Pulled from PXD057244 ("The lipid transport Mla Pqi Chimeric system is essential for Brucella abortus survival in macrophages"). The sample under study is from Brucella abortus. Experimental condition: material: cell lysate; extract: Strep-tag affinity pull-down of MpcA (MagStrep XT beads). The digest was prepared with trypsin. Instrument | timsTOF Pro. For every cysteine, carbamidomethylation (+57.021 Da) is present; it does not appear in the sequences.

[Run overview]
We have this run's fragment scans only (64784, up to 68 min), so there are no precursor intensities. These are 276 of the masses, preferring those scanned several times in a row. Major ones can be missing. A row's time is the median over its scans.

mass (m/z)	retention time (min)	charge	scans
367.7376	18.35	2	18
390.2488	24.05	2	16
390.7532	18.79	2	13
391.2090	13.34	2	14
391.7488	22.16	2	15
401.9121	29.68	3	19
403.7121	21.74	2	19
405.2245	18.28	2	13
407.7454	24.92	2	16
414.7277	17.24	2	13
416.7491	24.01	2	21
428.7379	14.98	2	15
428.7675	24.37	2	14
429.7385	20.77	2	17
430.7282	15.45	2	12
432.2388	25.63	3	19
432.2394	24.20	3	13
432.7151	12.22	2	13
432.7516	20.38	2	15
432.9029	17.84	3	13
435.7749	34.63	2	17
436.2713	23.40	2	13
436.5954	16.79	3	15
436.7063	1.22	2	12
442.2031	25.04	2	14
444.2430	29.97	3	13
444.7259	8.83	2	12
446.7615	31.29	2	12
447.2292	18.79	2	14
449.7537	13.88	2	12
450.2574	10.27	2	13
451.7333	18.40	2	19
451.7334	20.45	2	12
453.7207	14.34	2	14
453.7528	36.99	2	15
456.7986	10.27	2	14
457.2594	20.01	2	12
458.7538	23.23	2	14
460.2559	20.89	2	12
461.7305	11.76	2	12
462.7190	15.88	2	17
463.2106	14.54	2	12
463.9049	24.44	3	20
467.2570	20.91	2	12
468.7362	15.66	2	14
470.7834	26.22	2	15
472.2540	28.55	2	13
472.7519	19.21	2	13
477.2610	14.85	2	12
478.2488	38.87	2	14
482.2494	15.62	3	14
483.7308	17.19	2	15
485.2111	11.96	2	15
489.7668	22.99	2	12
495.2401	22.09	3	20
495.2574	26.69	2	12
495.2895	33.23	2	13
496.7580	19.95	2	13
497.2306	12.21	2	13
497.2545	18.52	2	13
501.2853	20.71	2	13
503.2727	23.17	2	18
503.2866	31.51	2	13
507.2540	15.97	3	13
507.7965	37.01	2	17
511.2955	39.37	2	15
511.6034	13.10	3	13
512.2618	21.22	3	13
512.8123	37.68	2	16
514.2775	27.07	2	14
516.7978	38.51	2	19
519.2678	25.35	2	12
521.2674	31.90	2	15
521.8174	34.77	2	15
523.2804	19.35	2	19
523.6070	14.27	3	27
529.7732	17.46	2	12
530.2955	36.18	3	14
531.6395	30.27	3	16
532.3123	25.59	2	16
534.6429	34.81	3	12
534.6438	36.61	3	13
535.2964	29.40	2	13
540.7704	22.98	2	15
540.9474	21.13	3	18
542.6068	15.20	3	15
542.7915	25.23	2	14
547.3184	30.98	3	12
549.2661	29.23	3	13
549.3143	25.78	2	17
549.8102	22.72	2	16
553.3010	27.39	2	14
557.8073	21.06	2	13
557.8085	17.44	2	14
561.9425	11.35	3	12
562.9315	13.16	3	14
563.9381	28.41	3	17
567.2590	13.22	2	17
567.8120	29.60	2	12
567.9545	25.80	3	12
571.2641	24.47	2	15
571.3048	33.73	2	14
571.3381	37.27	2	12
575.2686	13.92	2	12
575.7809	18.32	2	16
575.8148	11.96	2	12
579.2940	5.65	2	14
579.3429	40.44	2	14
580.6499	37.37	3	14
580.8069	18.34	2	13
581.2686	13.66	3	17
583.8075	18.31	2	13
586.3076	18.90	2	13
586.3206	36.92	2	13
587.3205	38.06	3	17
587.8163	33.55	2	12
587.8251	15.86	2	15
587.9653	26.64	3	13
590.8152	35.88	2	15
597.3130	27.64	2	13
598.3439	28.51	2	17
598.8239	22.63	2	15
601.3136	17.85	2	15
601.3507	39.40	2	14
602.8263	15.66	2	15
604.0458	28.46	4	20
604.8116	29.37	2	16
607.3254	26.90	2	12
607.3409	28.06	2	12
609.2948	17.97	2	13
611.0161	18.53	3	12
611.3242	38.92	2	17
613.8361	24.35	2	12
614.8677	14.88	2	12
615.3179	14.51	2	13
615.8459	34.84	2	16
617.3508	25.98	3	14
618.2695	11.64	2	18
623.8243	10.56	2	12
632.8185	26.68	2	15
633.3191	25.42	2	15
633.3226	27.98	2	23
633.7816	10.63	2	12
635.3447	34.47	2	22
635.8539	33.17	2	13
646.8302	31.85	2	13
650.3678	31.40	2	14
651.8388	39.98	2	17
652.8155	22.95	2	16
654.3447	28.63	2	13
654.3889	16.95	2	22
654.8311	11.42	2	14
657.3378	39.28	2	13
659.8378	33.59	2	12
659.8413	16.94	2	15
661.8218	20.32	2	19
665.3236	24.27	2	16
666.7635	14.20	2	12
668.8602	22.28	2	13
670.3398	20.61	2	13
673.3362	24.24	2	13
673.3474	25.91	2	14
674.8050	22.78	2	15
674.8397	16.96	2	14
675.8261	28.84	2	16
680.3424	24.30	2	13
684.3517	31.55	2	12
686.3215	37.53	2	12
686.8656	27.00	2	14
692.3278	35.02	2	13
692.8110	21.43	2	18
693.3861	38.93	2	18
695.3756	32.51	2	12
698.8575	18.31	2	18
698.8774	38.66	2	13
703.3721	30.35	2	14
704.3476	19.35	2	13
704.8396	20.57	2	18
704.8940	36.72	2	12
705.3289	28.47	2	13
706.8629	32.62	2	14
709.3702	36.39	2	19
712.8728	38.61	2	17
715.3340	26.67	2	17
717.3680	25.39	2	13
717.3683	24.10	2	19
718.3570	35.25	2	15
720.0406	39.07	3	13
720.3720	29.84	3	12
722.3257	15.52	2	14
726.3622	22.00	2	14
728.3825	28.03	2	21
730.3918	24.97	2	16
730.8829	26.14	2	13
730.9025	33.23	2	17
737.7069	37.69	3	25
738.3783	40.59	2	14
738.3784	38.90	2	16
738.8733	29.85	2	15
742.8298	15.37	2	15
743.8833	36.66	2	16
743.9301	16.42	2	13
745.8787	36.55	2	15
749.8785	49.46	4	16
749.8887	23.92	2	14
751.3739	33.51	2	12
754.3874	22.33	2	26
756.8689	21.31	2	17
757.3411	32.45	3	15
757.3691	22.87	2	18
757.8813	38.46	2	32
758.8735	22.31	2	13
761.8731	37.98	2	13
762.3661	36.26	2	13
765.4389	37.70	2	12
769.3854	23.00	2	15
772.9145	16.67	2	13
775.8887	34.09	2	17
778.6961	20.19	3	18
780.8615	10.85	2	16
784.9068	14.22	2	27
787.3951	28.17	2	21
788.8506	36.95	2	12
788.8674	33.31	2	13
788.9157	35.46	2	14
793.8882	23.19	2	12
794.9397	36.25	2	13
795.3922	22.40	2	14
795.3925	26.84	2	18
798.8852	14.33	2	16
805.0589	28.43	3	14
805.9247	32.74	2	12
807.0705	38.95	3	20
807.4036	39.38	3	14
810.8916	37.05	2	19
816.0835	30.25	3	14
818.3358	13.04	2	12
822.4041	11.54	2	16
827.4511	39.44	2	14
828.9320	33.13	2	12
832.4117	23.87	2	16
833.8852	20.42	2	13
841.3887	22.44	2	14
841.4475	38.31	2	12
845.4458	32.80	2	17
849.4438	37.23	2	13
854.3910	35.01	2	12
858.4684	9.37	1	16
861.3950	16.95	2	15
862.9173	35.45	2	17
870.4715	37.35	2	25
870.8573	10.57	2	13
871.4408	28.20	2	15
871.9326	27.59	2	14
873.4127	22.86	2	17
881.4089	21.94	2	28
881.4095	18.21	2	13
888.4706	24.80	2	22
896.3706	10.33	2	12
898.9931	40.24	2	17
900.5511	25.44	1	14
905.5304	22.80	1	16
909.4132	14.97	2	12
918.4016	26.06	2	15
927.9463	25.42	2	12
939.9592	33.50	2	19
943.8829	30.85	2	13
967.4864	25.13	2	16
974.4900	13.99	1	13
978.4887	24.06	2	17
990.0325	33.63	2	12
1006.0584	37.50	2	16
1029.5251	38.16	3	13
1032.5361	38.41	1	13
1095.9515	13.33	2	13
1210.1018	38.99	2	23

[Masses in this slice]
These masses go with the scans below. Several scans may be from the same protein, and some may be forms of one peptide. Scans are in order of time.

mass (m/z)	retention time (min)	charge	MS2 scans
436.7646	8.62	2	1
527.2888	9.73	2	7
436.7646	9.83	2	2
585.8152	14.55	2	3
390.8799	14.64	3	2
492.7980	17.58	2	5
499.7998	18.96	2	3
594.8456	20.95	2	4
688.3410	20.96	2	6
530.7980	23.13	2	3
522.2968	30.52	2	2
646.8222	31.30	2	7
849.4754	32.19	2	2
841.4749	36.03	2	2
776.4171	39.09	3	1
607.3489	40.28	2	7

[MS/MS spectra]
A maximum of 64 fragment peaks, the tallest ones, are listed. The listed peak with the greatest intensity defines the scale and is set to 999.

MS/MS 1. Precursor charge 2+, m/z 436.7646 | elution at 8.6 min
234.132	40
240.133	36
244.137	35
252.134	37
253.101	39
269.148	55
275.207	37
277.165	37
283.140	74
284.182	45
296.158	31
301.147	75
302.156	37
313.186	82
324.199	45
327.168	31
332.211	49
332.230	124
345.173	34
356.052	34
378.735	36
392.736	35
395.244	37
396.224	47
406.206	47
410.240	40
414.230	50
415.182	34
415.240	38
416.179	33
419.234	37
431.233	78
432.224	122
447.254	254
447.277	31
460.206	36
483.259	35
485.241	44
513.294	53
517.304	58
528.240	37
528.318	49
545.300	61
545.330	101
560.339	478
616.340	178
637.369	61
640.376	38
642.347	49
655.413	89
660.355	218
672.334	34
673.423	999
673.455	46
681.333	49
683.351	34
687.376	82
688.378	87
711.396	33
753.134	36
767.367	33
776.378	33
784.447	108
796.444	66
What each peak is: 275.207 = y2 +KK, 332.230 = y3 +G, 447.254 = y4 +D, 560.339 = y5 +I, 673.423 = y6 +L, 313.186 = b3 +AQL, 655.413 = y6-H2O, 784.447 = y7-NH3, 296.158 = b3-NH3, 301.147 = DGK internal, 414.230 = IDGK internal
Assignment: AQLIDGKK
Assignment confidence: high
Protein: Bifunctional protein FolD (folD, Q578R0)

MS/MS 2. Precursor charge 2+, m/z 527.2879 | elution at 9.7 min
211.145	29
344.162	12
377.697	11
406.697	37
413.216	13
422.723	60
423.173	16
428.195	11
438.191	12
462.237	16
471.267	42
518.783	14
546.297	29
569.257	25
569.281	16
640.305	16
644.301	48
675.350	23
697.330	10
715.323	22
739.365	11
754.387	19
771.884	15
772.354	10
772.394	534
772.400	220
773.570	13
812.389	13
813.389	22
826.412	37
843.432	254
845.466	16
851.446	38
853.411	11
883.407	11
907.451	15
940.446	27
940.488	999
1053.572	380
What each peak is: 546.297 = y5, 675.350 = y6 +E, 772.394 = y7 +P, 843.432 = y8 +A, 940.488 = y9 +P, 211.145 = b2 +IP, 907.451 = b9, 754.387 = y7-H2O, 377.697 = y7-H2O^2, 826.412 = y8-NH3, 413.216 = y8-H2O^2, 462.237 = y9-NH3^2, 518.783 = prec-NH3^2, 1053.572 = prec
Assignment: IPAPERGEGK
Assignment confidence: high
Protein: Bifunctional protein FolD (folD, Q578R0)

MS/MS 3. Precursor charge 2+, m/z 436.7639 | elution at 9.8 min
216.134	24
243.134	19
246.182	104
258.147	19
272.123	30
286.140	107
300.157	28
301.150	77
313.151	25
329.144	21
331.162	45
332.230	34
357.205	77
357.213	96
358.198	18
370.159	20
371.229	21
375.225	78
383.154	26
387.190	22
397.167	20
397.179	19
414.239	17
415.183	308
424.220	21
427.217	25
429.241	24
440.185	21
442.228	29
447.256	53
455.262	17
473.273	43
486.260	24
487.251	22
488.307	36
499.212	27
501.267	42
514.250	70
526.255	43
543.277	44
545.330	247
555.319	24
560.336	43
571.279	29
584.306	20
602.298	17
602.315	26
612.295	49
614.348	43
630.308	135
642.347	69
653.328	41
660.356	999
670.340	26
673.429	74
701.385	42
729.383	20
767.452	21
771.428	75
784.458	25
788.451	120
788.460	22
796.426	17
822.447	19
The same precursor as scan 1. Shared peaks include scan 1's y3, y4, y5 and y6.
What each peak is: 332.230 = y3 +GKK, 447.256 = y4 +D, 560.336 = y5 +I, 673.429 = y6 +L, 429.241 = y4-H2O, 784.458 = y7-NH3
Assignment: AQLIDGKK
Assignment confidence: fairly high
Protein: Bifunctional protein FolD (folD, Q578R0)

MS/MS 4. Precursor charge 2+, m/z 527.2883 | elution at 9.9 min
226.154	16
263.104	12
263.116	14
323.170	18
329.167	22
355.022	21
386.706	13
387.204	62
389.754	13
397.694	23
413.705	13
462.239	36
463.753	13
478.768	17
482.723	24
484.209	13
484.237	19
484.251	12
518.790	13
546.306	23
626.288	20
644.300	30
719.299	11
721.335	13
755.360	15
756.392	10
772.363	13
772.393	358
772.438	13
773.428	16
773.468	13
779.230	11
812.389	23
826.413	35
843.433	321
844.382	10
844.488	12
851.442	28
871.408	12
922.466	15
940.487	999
Same precursor as scan 2 and at about the same time. The peaks in common include scan 2's y5, y7, y8 and y9.
What each peak is: 546.306 = y5, 772.393 = y7 +PE, 386.706 = y7^2, 843.433 = y8 +A, 940.487 = y9 +P, 329.167 = y6-H2O^2, 755.360 = y7-NH3, 826.413 = y8-NH3, 413.705 = y8-NH3^2, 922.466 = y9-H2O, 462.239 = y9-NH3^2, 626.288 = PERGEG internal
Assignment: IPAPERGEGK
Assignment confidence: fairly high
Protein: Bifunctional protein FolD (folD, Q578R0)

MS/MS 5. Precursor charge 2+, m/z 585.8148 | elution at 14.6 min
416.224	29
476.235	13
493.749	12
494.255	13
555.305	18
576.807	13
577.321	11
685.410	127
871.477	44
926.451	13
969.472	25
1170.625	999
What each peak is: 416.224 = y4, 685.410 = y6 +IR, 871.477 = y8 +AD, 493.749 = y9^2 +D, 555.305 = y5-NH3, 969.472 = y9-NH3, 576.807 = prec-H2O^2, 1170.625 = prec, 494.255 = y9^2 M+1
Assignment: LADADIRPSGR
Assignment confidence: fairly high
Protein: Hypothetical nodulation protein N (BruAb2_0265, Q579I4)

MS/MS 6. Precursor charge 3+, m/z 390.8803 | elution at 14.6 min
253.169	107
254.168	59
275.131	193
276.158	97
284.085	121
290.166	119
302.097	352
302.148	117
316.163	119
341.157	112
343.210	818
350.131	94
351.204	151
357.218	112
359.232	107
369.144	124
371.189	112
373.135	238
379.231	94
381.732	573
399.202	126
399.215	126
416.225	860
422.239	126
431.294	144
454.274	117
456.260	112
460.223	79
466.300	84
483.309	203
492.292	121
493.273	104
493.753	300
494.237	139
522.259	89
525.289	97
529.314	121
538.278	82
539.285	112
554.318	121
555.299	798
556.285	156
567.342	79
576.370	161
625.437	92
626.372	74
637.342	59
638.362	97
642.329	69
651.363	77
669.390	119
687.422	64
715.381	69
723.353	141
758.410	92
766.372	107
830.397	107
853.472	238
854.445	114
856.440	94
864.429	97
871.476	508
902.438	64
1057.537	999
Same neutral mass as scan 5, at another charge and at about the same time. Shared peaks include that scan's y4, y8 and y9^2.
What each peak is: 416.225 = y4, 343.210 = y6^2 +IR, 871.476 = y8 +AD, 493.753 = y9^2 +D, 1057.537 = y10 +A, 371.189 = b4, 302.148 = y3-NH3, 399.202 = y4-NH3, 554.318 = y5-H2O, 555.299 = y5-NH3, 853.472 = y8-H2O, 854.445 = y8-NH3, 302.097 = DAD internal, 373.135 = ADAD internal, 454.274 = IRPS internal
Assignment: LADADIRPSGR
Assignment confidence: high
Protein: Hypothetical nodulation protein N (BruAb2_0265, Q579I4)

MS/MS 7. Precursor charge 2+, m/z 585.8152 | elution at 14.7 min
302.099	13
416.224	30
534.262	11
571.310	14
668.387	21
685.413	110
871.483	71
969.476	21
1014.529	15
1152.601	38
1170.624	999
Same precursor as scan 5 and at about the same time. Recurring here: scan 5's y4, y6 and y8.
What each peak is: 416.224 = y4, 685.413 = y6 +IR, 871.483 = y8 +AD, 668.387 = y6-NH3, 969.476 = y9-NH3, 1170.624 = prec
Assignment: LADADIRPSGR
Assignment confidence: fairly high
Protein: Hypothetical nodulation protein N (BruAb2_0265, Q579I4)

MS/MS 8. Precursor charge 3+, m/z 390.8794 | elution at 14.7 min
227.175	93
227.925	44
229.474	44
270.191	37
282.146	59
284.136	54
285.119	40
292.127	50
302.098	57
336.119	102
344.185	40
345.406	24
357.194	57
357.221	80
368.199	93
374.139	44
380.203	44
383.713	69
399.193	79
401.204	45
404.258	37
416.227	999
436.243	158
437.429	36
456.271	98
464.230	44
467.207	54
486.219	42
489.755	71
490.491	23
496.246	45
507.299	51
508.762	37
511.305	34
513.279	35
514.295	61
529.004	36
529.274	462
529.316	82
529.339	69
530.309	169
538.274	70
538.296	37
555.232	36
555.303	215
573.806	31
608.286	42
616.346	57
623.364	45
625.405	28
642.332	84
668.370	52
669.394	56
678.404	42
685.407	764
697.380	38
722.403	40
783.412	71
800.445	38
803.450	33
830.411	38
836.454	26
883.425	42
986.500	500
What each peak is: 416.227 = y4, 685.407 = y6 +IR, 800.445 = y7 +D, 436.243 = y8^2 +A, 986.500 = y9 +D, 529.274 = y10^2 +A, 486.219 = b5, 399.193 = y4-NH3, 555.303 = y5-NH3, 783.412 = y7-NH3, 282.146 = b3-H2O, 489.755 = b10-H2O^2, 270.191 = IR internal, 302.098 = DAD internal
Assignment: LADADIRPSGR
Assignment confidence: high
Protein: Hypothetical nodulation protein N (BruAb2_0265, Q579I4)

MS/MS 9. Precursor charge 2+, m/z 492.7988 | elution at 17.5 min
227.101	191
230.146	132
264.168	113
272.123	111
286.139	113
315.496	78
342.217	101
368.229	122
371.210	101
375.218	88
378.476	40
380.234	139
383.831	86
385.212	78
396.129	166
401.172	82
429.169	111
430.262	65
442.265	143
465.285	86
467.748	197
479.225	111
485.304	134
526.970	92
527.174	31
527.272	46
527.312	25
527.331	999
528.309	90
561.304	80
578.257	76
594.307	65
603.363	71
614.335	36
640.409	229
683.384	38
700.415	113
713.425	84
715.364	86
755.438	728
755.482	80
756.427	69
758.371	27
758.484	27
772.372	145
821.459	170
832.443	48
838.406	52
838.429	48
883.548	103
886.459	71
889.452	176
What each peak is: 527.331 = y5, 264.168 = y5^2, 640.409 = y6 +L, 755.438 = y7 +D, 883.548 = y8 +K, 442.265 = y8^2, 230.146 = b2 +TK, 342.217 = y3-NH3
Assignment: TKDLPAIAR
Assignment confidence: fairly high
Protein: Bifunctional protein FolD (folD, Q578R0)

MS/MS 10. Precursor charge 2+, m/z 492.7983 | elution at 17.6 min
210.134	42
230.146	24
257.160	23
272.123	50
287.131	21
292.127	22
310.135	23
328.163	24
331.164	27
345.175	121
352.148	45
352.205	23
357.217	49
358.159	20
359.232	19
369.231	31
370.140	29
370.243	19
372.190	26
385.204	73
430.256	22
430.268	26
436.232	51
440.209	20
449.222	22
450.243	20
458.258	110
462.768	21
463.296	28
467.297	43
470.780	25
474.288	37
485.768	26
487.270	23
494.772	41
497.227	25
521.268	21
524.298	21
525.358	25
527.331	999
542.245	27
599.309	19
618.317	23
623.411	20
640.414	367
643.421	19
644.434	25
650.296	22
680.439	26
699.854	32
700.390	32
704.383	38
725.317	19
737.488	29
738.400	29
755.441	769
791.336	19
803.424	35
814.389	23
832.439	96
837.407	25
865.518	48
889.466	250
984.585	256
The same precursor as scan 9 and at about the same time. The peaks in common include scan 9's b2, y5, y6 and y7.
What each peak is: 527.331 = y5, 640.414 = y6 +L, 755.441 = y7 +D, 230.146 = b2 +TK, 345.175 = b3 +D, 458.258 = b4 +L, 738.400 = y7-NH3, 865.518 = y8-H2O, 430.268 = a4, 984.585 = prec
Assignment: TKDLPAIAR
Assignment confidence: fairly high
Protein: Bifunctional protein FolD (folD, Q578R0)

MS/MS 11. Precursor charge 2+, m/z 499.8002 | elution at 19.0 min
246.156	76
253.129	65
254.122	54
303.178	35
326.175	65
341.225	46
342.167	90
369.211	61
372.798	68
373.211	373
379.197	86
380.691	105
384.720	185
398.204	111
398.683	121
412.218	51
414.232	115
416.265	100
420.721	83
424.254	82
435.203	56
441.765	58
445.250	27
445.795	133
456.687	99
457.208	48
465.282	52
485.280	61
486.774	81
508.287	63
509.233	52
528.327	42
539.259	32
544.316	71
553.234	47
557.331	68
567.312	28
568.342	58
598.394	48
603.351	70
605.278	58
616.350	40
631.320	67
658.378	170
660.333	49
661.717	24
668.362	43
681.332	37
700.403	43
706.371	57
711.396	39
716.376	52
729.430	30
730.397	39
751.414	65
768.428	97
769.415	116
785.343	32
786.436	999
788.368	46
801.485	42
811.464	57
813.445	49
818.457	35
What each peak is: 373.211 = y3 +PEK, 557.331 = y5 +IA, 658.378 = y6 +T, 786.436 = y7 +Q, 341.225 = b3 +VIQ, 768.428 = y7-H2O, 769.415 = y7-NH3, 384.720 = y7-H2O^2, 424.254 = b4-H2O
Assignment: VIQTIAPEK
Assignment confidence: high
Protein: Bifunctional protein FolD (folD, Q578R0)

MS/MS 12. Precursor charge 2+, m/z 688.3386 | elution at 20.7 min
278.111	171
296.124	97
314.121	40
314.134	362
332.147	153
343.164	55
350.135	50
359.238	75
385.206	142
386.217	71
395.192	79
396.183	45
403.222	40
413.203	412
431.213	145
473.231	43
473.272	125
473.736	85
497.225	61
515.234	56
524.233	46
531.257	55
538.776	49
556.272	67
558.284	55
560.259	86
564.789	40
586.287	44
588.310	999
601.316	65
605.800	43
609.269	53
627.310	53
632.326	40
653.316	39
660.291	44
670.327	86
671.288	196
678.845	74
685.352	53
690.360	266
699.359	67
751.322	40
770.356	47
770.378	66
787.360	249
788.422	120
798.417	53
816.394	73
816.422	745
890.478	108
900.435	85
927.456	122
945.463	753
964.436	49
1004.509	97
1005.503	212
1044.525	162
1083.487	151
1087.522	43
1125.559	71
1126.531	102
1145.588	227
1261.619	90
What each peak is: no assignments
Assignment: not identified

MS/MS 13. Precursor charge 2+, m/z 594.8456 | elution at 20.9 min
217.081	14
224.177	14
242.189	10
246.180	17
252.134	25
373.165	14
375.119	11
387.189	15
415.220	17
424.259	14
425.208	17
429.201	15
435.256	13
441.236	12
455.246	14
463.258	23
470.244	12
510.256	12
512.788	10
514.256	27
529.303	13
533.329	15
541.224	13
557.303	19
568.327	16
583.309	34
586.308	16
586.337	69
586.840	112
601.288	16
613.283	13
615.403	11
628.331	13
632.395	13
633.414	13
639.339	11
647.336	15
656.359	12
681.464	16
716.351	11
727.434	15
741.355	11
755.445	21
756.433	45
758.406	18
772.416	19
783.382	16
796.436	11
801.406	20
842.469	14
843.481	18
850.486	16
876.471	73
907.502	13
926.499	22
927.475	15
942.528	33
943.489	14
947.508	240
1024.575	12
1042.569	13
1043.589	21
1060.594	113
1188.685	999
What each peak is: 246.180 = y2 +VK, 533.329 = y5 +VST, 632.395 = y6 +V, 876.471 = y8 +ED, 947.508 = y9 +A, 1060.594 = y10 +L, 242.189 = b2 +KL, 557.303 = b5 +AED, 656.359 = b6 +V, 755.445 = b7 +V, 842.469 = b8 +S, 1042.569 = b10 +TV, 224.177 = b2-H2O, 424.259 = b4-H2O, 639.339 = b6-NH3, 926.499 = b9-NH3, 463.258 = b9-H2O^2, 1024.575 = b10-H2O, 512.788 = b10-H2O^2, 529.303 = a5, 727.434 = a7, 586.337 = prec-NH3^2, 1188.685 = prec, 429.201 = LAED internal
Assignment: KLAEDVVSTVK
Assignment confidence: high
Protein: Bifunctional protein FolD (folD, Q578R0)

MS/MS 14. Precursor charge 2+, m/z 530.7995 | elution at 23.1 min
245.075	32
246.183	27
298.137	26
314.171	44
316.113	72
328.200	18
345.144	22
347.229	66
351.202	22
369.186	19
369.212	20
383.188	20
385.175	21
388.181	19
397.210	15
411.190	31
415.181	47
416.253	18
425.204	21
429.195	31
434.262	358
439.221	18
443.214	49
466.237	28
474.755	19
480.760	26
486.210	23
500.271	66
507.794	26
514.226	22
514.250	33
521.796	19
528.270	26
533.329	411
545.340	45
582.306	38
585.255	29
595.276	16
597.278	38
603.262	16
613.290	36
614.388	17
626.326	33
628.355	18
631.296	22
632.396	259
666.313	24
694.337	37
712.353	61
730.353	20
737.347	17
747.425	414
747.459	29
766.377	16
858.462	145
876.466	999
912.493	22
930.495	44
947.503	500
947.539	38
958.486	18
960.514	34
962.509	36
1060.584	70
Compared with scan 13, this peptide measures about 128.09 Da lighter. Shared peaks include scan 13's y2, y5, y6, y8 and y9. Moved by the same mass: scan 13's b6 to 528.270 (b5 here).
What each peak is: 246.183 = y2 +VK, 347.229 = y3 +T, 434.262 = y4 +S, 533.329 = y5 +V, 632.396 = y6 +V, 747.425 = y7 +D, 876.466 = y8 +E, 947.503 = y9 +A, 314.171 = b3 +LAE, 429.195 = b4 +D, 528.270 = b5 +V, 416.253 = y4-H2O, 614.388 = y6-H2O, 858.462 = y8-H2O, 411.190 = b4-H2O, 500.271 = a5, 521.796 = prec-H2O^2, 1060.584 = prec, 245.075 = ED internal, 316.113 = AED internal, 415.181 = AEDV internal, 443.214 = EDVV internal
Assignment: LAEDVVSTVK
Assignment confidence: high
Protein: Bifunctional protein FolD (folD, Q578R0)

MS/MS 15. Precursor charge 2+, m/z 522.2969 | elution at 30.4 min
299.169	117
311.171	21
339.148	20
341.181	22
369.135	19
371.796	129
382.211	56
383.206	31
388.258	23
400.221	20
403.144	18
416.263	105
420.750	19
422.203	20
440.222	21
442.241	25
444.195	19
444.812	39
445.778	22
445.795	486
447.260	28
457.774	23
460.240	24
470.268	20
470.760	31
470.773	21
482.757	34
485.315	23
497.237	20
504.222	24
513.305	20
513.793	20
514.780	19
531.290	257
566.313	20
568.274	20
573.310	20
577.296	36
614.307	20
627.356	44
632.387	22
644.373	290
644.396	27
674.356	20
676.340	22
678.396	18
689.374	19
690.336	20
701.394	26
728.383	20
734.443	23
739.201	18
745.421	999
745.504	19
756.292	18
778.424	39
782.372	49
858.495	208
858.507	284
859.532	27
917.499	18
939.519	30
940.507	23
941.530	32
What each peak is: 416.263 = y3 +QLR, 531.290 = y4 +D, 644.373 = y5 +L, 745.421 = y6 +T, 858.507 = y7 +I, 299.169 = b3 +NAI, 400.221 = b4 +T, 513.305 = b5 +L, 420.750 = y7-H2O^2, 382.211 = b4-H2O
Assignment: NAITLDQLR
Assignment confidence: high
Protein: Hypothetical nodulation protein N (BruAb2_0265, Q579I4)

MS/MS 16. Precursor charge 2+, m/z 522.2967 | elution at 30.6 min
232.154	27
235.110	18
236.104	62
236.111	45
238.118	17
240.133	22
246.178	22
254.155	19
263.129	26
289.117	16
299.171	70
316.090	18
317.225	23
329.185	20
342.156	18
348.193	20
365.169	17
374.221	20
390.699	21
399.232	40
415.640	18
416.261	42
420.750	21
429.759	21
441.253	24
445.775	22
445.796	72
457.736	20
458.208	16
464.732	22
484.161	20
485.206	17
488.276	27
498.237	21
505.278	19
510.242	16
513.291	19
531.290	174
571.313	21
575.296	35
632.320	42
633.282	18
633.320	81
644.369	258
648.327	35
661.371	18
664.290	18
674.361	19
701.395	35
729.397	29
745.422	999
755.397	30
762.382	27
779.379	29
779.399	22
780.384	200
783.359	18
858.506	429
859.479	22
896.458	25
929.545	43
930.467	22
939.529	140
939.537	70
Same precursor as scan 15 and at about the same time. Shared peaks include that scan's b3, y3, y4, y5, y6 and y7.
What each peak is: 416.261 = y3 +QLR, 531.290 = y4 +D, 644.369 = y5 +L, 745.422 = y6 +T, 858.506 = y7 +I, 429.759 = y7^2, 929.545 = y8 +A, 299.171 = b3 +NAI, 399.232 = y3-NH3, 420.750 = y7-H2O^2, 513.291 = prec-H2O^2
Assignment: NAITLDQLR
Assignment confidence: high
Protein: Hypothetical nodulation protein N (BruAb2_0265, Q579I4)

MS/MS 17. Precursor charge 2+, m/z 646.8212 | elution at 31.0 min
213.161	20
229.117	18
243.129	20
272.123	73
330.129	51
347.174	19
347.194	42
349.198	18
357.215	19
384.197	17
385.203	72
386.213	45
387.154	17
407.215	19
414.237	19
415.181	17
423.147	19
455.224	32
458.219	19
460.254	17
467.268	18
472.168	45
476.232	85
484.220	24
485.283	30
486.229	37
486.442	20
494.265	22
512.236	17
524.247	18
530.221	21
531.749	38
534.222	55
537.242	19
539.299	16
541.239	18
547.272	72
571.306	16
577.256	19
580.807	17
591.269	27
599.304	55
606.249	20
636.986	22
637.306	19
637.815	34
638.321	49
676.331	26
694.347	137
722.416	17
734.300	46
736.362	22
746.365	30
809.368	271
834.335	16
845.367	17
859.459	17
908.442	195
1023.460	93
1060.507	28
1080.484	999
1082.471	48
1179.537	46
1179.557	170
What each peak is: 347.194 = y3 +AEK, 476.232 = y4 +E, 547.272 = y5 +A, 694.347 = y6 +F, 809.368 = y7 +D, 908.442 = y8 +V, 1023.460 = y9 +D, 512.236 = y9^2, 1080.484 = y10 +G, 1179.557 = y11 +V, 213.161 = b2 +LV, 385.203 = b4 +GD, 599.304 = b6 +VD, 746.365 = b7 +F, 458.219 = y4-H2O, 676.331 = y6-H2O, 531.749 = y10-H2O^2, 357.215 = a4, 571.306 = a6, 637.815 = prec-H2O^2, 638.321 = prec-NH3^2, 272.123 = VGD internal, 330.129 = DVD internal, 387.154 = GDVD internal
Assignment: LVGDVDFAEAEK
Assignment confidence: high
Protein: Bifunctional protein FolD (folD, Q578R0)

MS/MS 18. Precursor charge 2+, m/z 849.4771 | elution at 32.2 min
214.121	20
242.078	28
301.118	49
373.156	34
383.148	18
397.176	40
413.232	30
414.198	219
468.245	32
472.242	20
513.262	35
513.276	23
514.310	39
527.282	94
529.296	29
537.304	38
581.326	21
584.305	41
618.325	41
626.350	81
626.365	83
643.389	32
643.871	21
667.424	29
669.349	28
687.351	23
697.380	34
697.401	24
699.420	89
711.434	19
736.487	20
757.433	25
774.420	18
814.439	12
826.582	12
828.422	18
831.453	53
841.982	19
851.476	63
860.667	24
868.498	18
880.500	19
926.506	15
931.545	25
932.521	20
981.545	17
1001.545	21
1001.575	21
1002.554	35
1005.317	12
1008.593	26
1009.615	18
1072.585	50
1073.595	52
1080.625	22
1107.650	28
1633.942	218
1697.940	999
What each peak is: 618.325 = y5, 774.420 = y6 +R, 831.453 = y7 +G, 1001.545 = y9 +AV, 1072.585 = y10 +A, 699.420 = y13^2 +ILV, 301.118 = b3 +NAD, 414.198 = b4 +I, 527.282 = b5 +L, 626.350 = b6 +V, 697.380 = b7 +A, 1080.625 = b11, 814.439 = y7-NH3, 1008.593 = y10-CH4SO, 397.176 = b4-NH3, 1697.940 = prec, 373.156 = PQM(+15.99) internal, 1073.595 = y10 M+1
Assignment: NADILVAAVGRPQM(+15.99)VK
Assignment confidence: high
Protein: Bifunctional protein FolD (folD, Q578R0)

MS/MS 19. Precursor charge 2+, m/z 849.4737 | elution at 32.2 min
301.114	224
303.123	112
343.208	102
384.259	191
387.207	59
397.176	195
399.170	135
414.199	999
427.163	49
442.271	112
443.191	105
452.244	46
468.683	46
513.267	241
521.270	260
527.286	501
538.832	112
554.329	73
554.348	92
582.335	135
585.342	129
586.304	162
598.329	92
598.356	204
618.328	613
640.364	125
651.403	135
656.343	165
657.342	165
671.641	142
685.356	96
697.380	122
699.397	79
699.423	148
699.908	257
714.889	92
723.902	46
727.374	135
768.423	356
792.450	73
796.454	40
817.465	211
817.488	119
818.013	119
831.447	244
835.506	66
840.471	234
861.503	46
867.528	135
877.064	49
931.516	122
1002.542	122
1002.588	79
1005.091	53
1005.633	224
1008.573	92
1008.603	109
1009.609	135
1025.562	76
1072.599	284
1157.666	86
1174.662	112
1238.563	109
The same precursor as scan 18 and at about the same time. Shared peaks include scan 18's b3, b4, b5, b7, y5, y7, y10 and y13^2.
What each peak is: 521.270 = y4, 618.328 = y5 +P, 831.447 = y7 +GR, 1072.599 = y10 +AAV, 699.423 = y13^2 +ILV, 792.450 = y15^2 +AD, 301.114 = b3 +NAD, 414.199 = b4 +I, 527.286 = b5 +L, 697.380 = b7 +VA, 768.423 = b8 +A, 554.329 = y5-CH4SO, 397.176 = b4-NH3, 840.471 = prec-H2O^2
Assignment: NADILVAAVGRPQM(+15.99)VK
Assignment confidence: high
Protein: Bifunctional protein FolD (folD, Q578R0)

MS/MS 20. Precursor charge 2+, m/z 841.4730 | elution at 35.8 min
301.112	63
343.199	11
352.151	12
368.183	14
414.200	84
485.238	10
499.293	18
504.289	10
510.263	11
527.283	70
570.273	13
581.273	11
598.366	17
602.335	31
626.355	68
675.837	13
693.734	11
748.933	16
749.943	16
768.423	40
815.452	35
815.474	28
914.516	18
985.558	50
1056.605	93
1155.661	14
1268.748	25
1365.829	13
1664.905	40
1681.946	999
Relative to scan 19, this peptide measures about 16.00 Da lighter. Shared peaks include scan 19's b3, b4, b5 and b8. Shifted by that mass: that scan's y5 to 602.335, y7 to 815.452, y10 to 1056.605.
What each peak is: 602.335 = y5, 815.452 = y7 +GR, 914.516 = y8 +V, 985.558 = y9 +A, 1056.605 = y10 +A, 1155.661 = y11 +V, 1268.748 = y12 +L, 748.933 = y14^2 +DI, 301.112 = b3 +NAD, 414.200 = b4 +I, 527.283 = b5 +L, 626.355 = b6 +V, 768.423 = b8 +AA, 510.263 = b5-NH3, 1681.946 = prec
Assignment: NADILVAAVGRPQMVK
Assignment confidence: high
Protein: Bifunctional protein FolD (folD, Q578R0)

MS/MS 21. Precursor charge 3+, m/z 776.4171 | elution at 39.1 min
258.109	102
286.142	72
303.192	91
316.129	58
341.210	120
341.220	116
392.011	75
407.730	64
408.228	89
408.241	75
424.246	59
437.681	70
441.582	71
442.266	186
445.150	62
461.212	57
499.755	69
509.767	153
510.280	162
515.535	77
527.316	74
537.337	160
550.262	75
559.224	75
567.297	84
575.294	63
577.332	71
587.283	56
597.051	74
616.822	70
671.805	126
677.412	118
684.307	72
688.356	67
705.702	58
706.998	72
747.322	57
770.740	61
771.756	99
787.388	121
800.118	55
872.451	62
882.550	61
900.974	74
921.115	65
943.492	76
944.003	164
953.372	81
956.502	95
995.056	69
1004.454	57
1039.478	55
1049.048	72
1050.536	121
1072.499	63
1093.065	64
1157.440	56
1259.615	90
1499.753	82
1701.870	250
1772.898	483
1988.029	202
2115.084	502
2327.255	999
Compared with scan 11, the neutral mass is about 1328.64 Da heavier. Shared peaks include scan 11's b3. Moved by the same mass: that scan's y3 to 1701.870 (y15 here), y7 to 2115.084 (y19 here).
What each peak is: 407.730 = y7^2, 509.767 = y9^2 +GF, 567.297 = y10^2 +D, 616.822 = y11^2 +V, 1701.870 = y15, 1772.898 = y16 +A, 943.492 = y17^2 +I, 2115.084 = y19 +QT, 705.702 = y19^3, 341.220 = b3 +VIQ, 442.266 = b4 +T, 1049.048 = y19-H2O^2, 537.337 = b5-H2O, 770.740 = prec-NH3^3
Assignment: VIQTIAPEKDVDGFHFINVGK
Assignment confidence: fairly high
Protein: Bifunctional protein FolD (folD, Q578R0)

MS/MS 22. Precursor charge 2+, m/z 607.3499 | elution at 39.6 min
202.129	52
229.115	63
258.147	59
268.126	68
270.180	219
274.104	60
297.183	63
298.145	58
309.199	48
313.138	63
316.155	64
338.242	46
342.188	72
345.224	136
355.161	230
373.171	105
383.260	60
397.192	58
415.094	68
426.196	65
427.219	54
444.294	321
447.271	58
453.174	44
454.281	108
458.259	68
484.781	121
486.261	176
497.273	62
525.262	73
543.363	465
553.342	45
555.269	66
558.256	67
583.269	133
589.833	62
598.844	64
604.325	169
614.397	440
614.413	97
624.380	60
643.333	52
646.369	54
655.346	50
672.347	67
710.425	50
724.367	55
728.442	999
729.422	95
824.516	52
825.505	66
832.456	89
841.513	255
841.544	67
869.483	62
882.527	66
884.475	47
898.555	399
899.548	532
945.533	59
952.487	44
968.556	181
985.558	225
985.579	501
What each peak is: 345.224 = y3 +IGR, 444.294 = y4 +V, 543.363 = y5 +V, 614.397 = y6 +A, 728.442 = y7 +N, 841.513 = y8 +L, 898.555 = y9 +G, 985.579 = y10 +S, 229.115 = b2 +DL, 316.155 = b3 +S, 373.171 = b4 +G, 486.261 = b5 +L, 869.483 = b9, 968.556 = y10-NH3, 484.781 = y10-NH3^2, 298.145 = b3-H2O, 355.161 = b4-H2O, 583.269 = b6-NH3, 458.259 = a5, 598.844 = prec-NH3^2, 258.147 = LSG internal, 270.180 = AVV internal
Assignment: DLSGLNAVVIGR
Assignment confidence: high
Protein: Bifunctional protein FolD (folD, Q578R0)

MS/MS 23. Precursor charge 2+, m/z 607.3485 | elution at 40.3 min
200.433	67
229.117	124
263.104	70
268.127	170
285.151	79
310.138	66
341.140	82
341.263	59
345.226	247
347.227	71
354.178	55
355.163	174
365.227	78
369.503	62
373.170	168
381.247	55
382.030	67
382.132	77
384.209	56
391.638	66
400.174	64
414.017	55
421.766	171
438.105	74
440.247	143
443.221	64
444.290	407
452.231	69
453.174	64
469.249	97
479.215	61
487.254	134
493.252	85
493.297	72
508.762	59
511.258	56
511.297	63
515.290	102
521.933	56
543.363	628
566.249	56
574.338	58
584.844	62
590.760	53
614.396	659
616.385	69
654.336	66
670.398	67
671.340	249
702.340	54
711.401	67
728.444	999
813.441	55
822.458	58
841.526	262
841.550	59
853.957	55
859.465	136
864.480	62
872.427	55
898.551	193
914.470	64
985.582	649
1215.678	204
Same precursor as scan 22. Recurring here: scan 22's y3, y4, y5, y6, y7, y8, y9 and y10.
What each peak is: 345.226 = y3 +IGR, 444.290 = y4 +V, 543.363 = y5 +V, 614.396 = y6 +A, 728.444 = y7 +N, 841.526 = y8 +L, 898.551 = y9 +G, 985.582 = y10 +S, 493.297 = y10^2, 229.117 = b2 +DL, 373.170 = b4 +SG, 671.340 = b7 +LNA, 355.163 = b4-H2O
Assignment: DLSGLNAVVIGR
Assignment confidence: high
Protein: Bifunctional protein FolD (folD, Q578R0)

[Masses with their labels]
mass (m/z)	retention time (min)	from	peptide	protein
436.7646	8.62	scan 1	AQLIDGKK	folD
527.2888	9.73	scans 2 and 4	IPAPERGEGK	folD
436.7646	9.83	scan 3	AQLIDGKK	folD
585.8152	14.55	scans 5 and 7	LADADIRPSGR	Hypothetical nodulation protein N (Q579I4)
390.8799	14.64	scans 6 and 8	LADADIRPSGR	Hypothetical nodulation protein N (Q579I4)
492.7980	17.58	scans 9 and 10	TKDLPAIAR	folD
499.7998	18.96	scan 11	VIQTIAPEK	folD
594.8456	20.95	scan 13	KLAEDVVSTVK	folD
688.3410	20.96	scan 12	unassigned	-
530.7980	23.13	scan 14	LAEDVVSTVK	folD
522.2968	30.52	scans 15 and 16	NAITLDQLR	Hypothetical nodulation protein N (Q579I4)
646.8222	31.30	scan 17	LVGDVDFAEAEK	folD
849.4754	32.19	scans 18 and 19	NADILVAAVGRPQM(+15.99)VK	folD
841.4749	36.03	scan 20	NADILVAAVGRPQMVK	folD
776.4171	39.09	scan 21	VIQTIAPEKDVDGFHFINVGK	folD
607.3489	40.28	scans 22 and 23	DLSGLNAVVIGR	folD

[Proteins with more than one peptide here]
- Scans 1, 2, 3, 4, 9, 10, 11, 13, 14, 17, 18, 19, 20, 21, 22 and 23: 10 peptides of Bifunctional protein FolD (folD, Q578R0). These scans cover residues 2-19, 109-129, 158-169, 195-219, 237-246 and 249-260 of its 299 residues.
- Scans 5, 6, 7, 8, 15 and 16: 2 peptides of Hypothetical nodulation protein N (BruAb2_0265, Q579I4). These scans cover residues 3-11 and 114-124 of its 158 residues.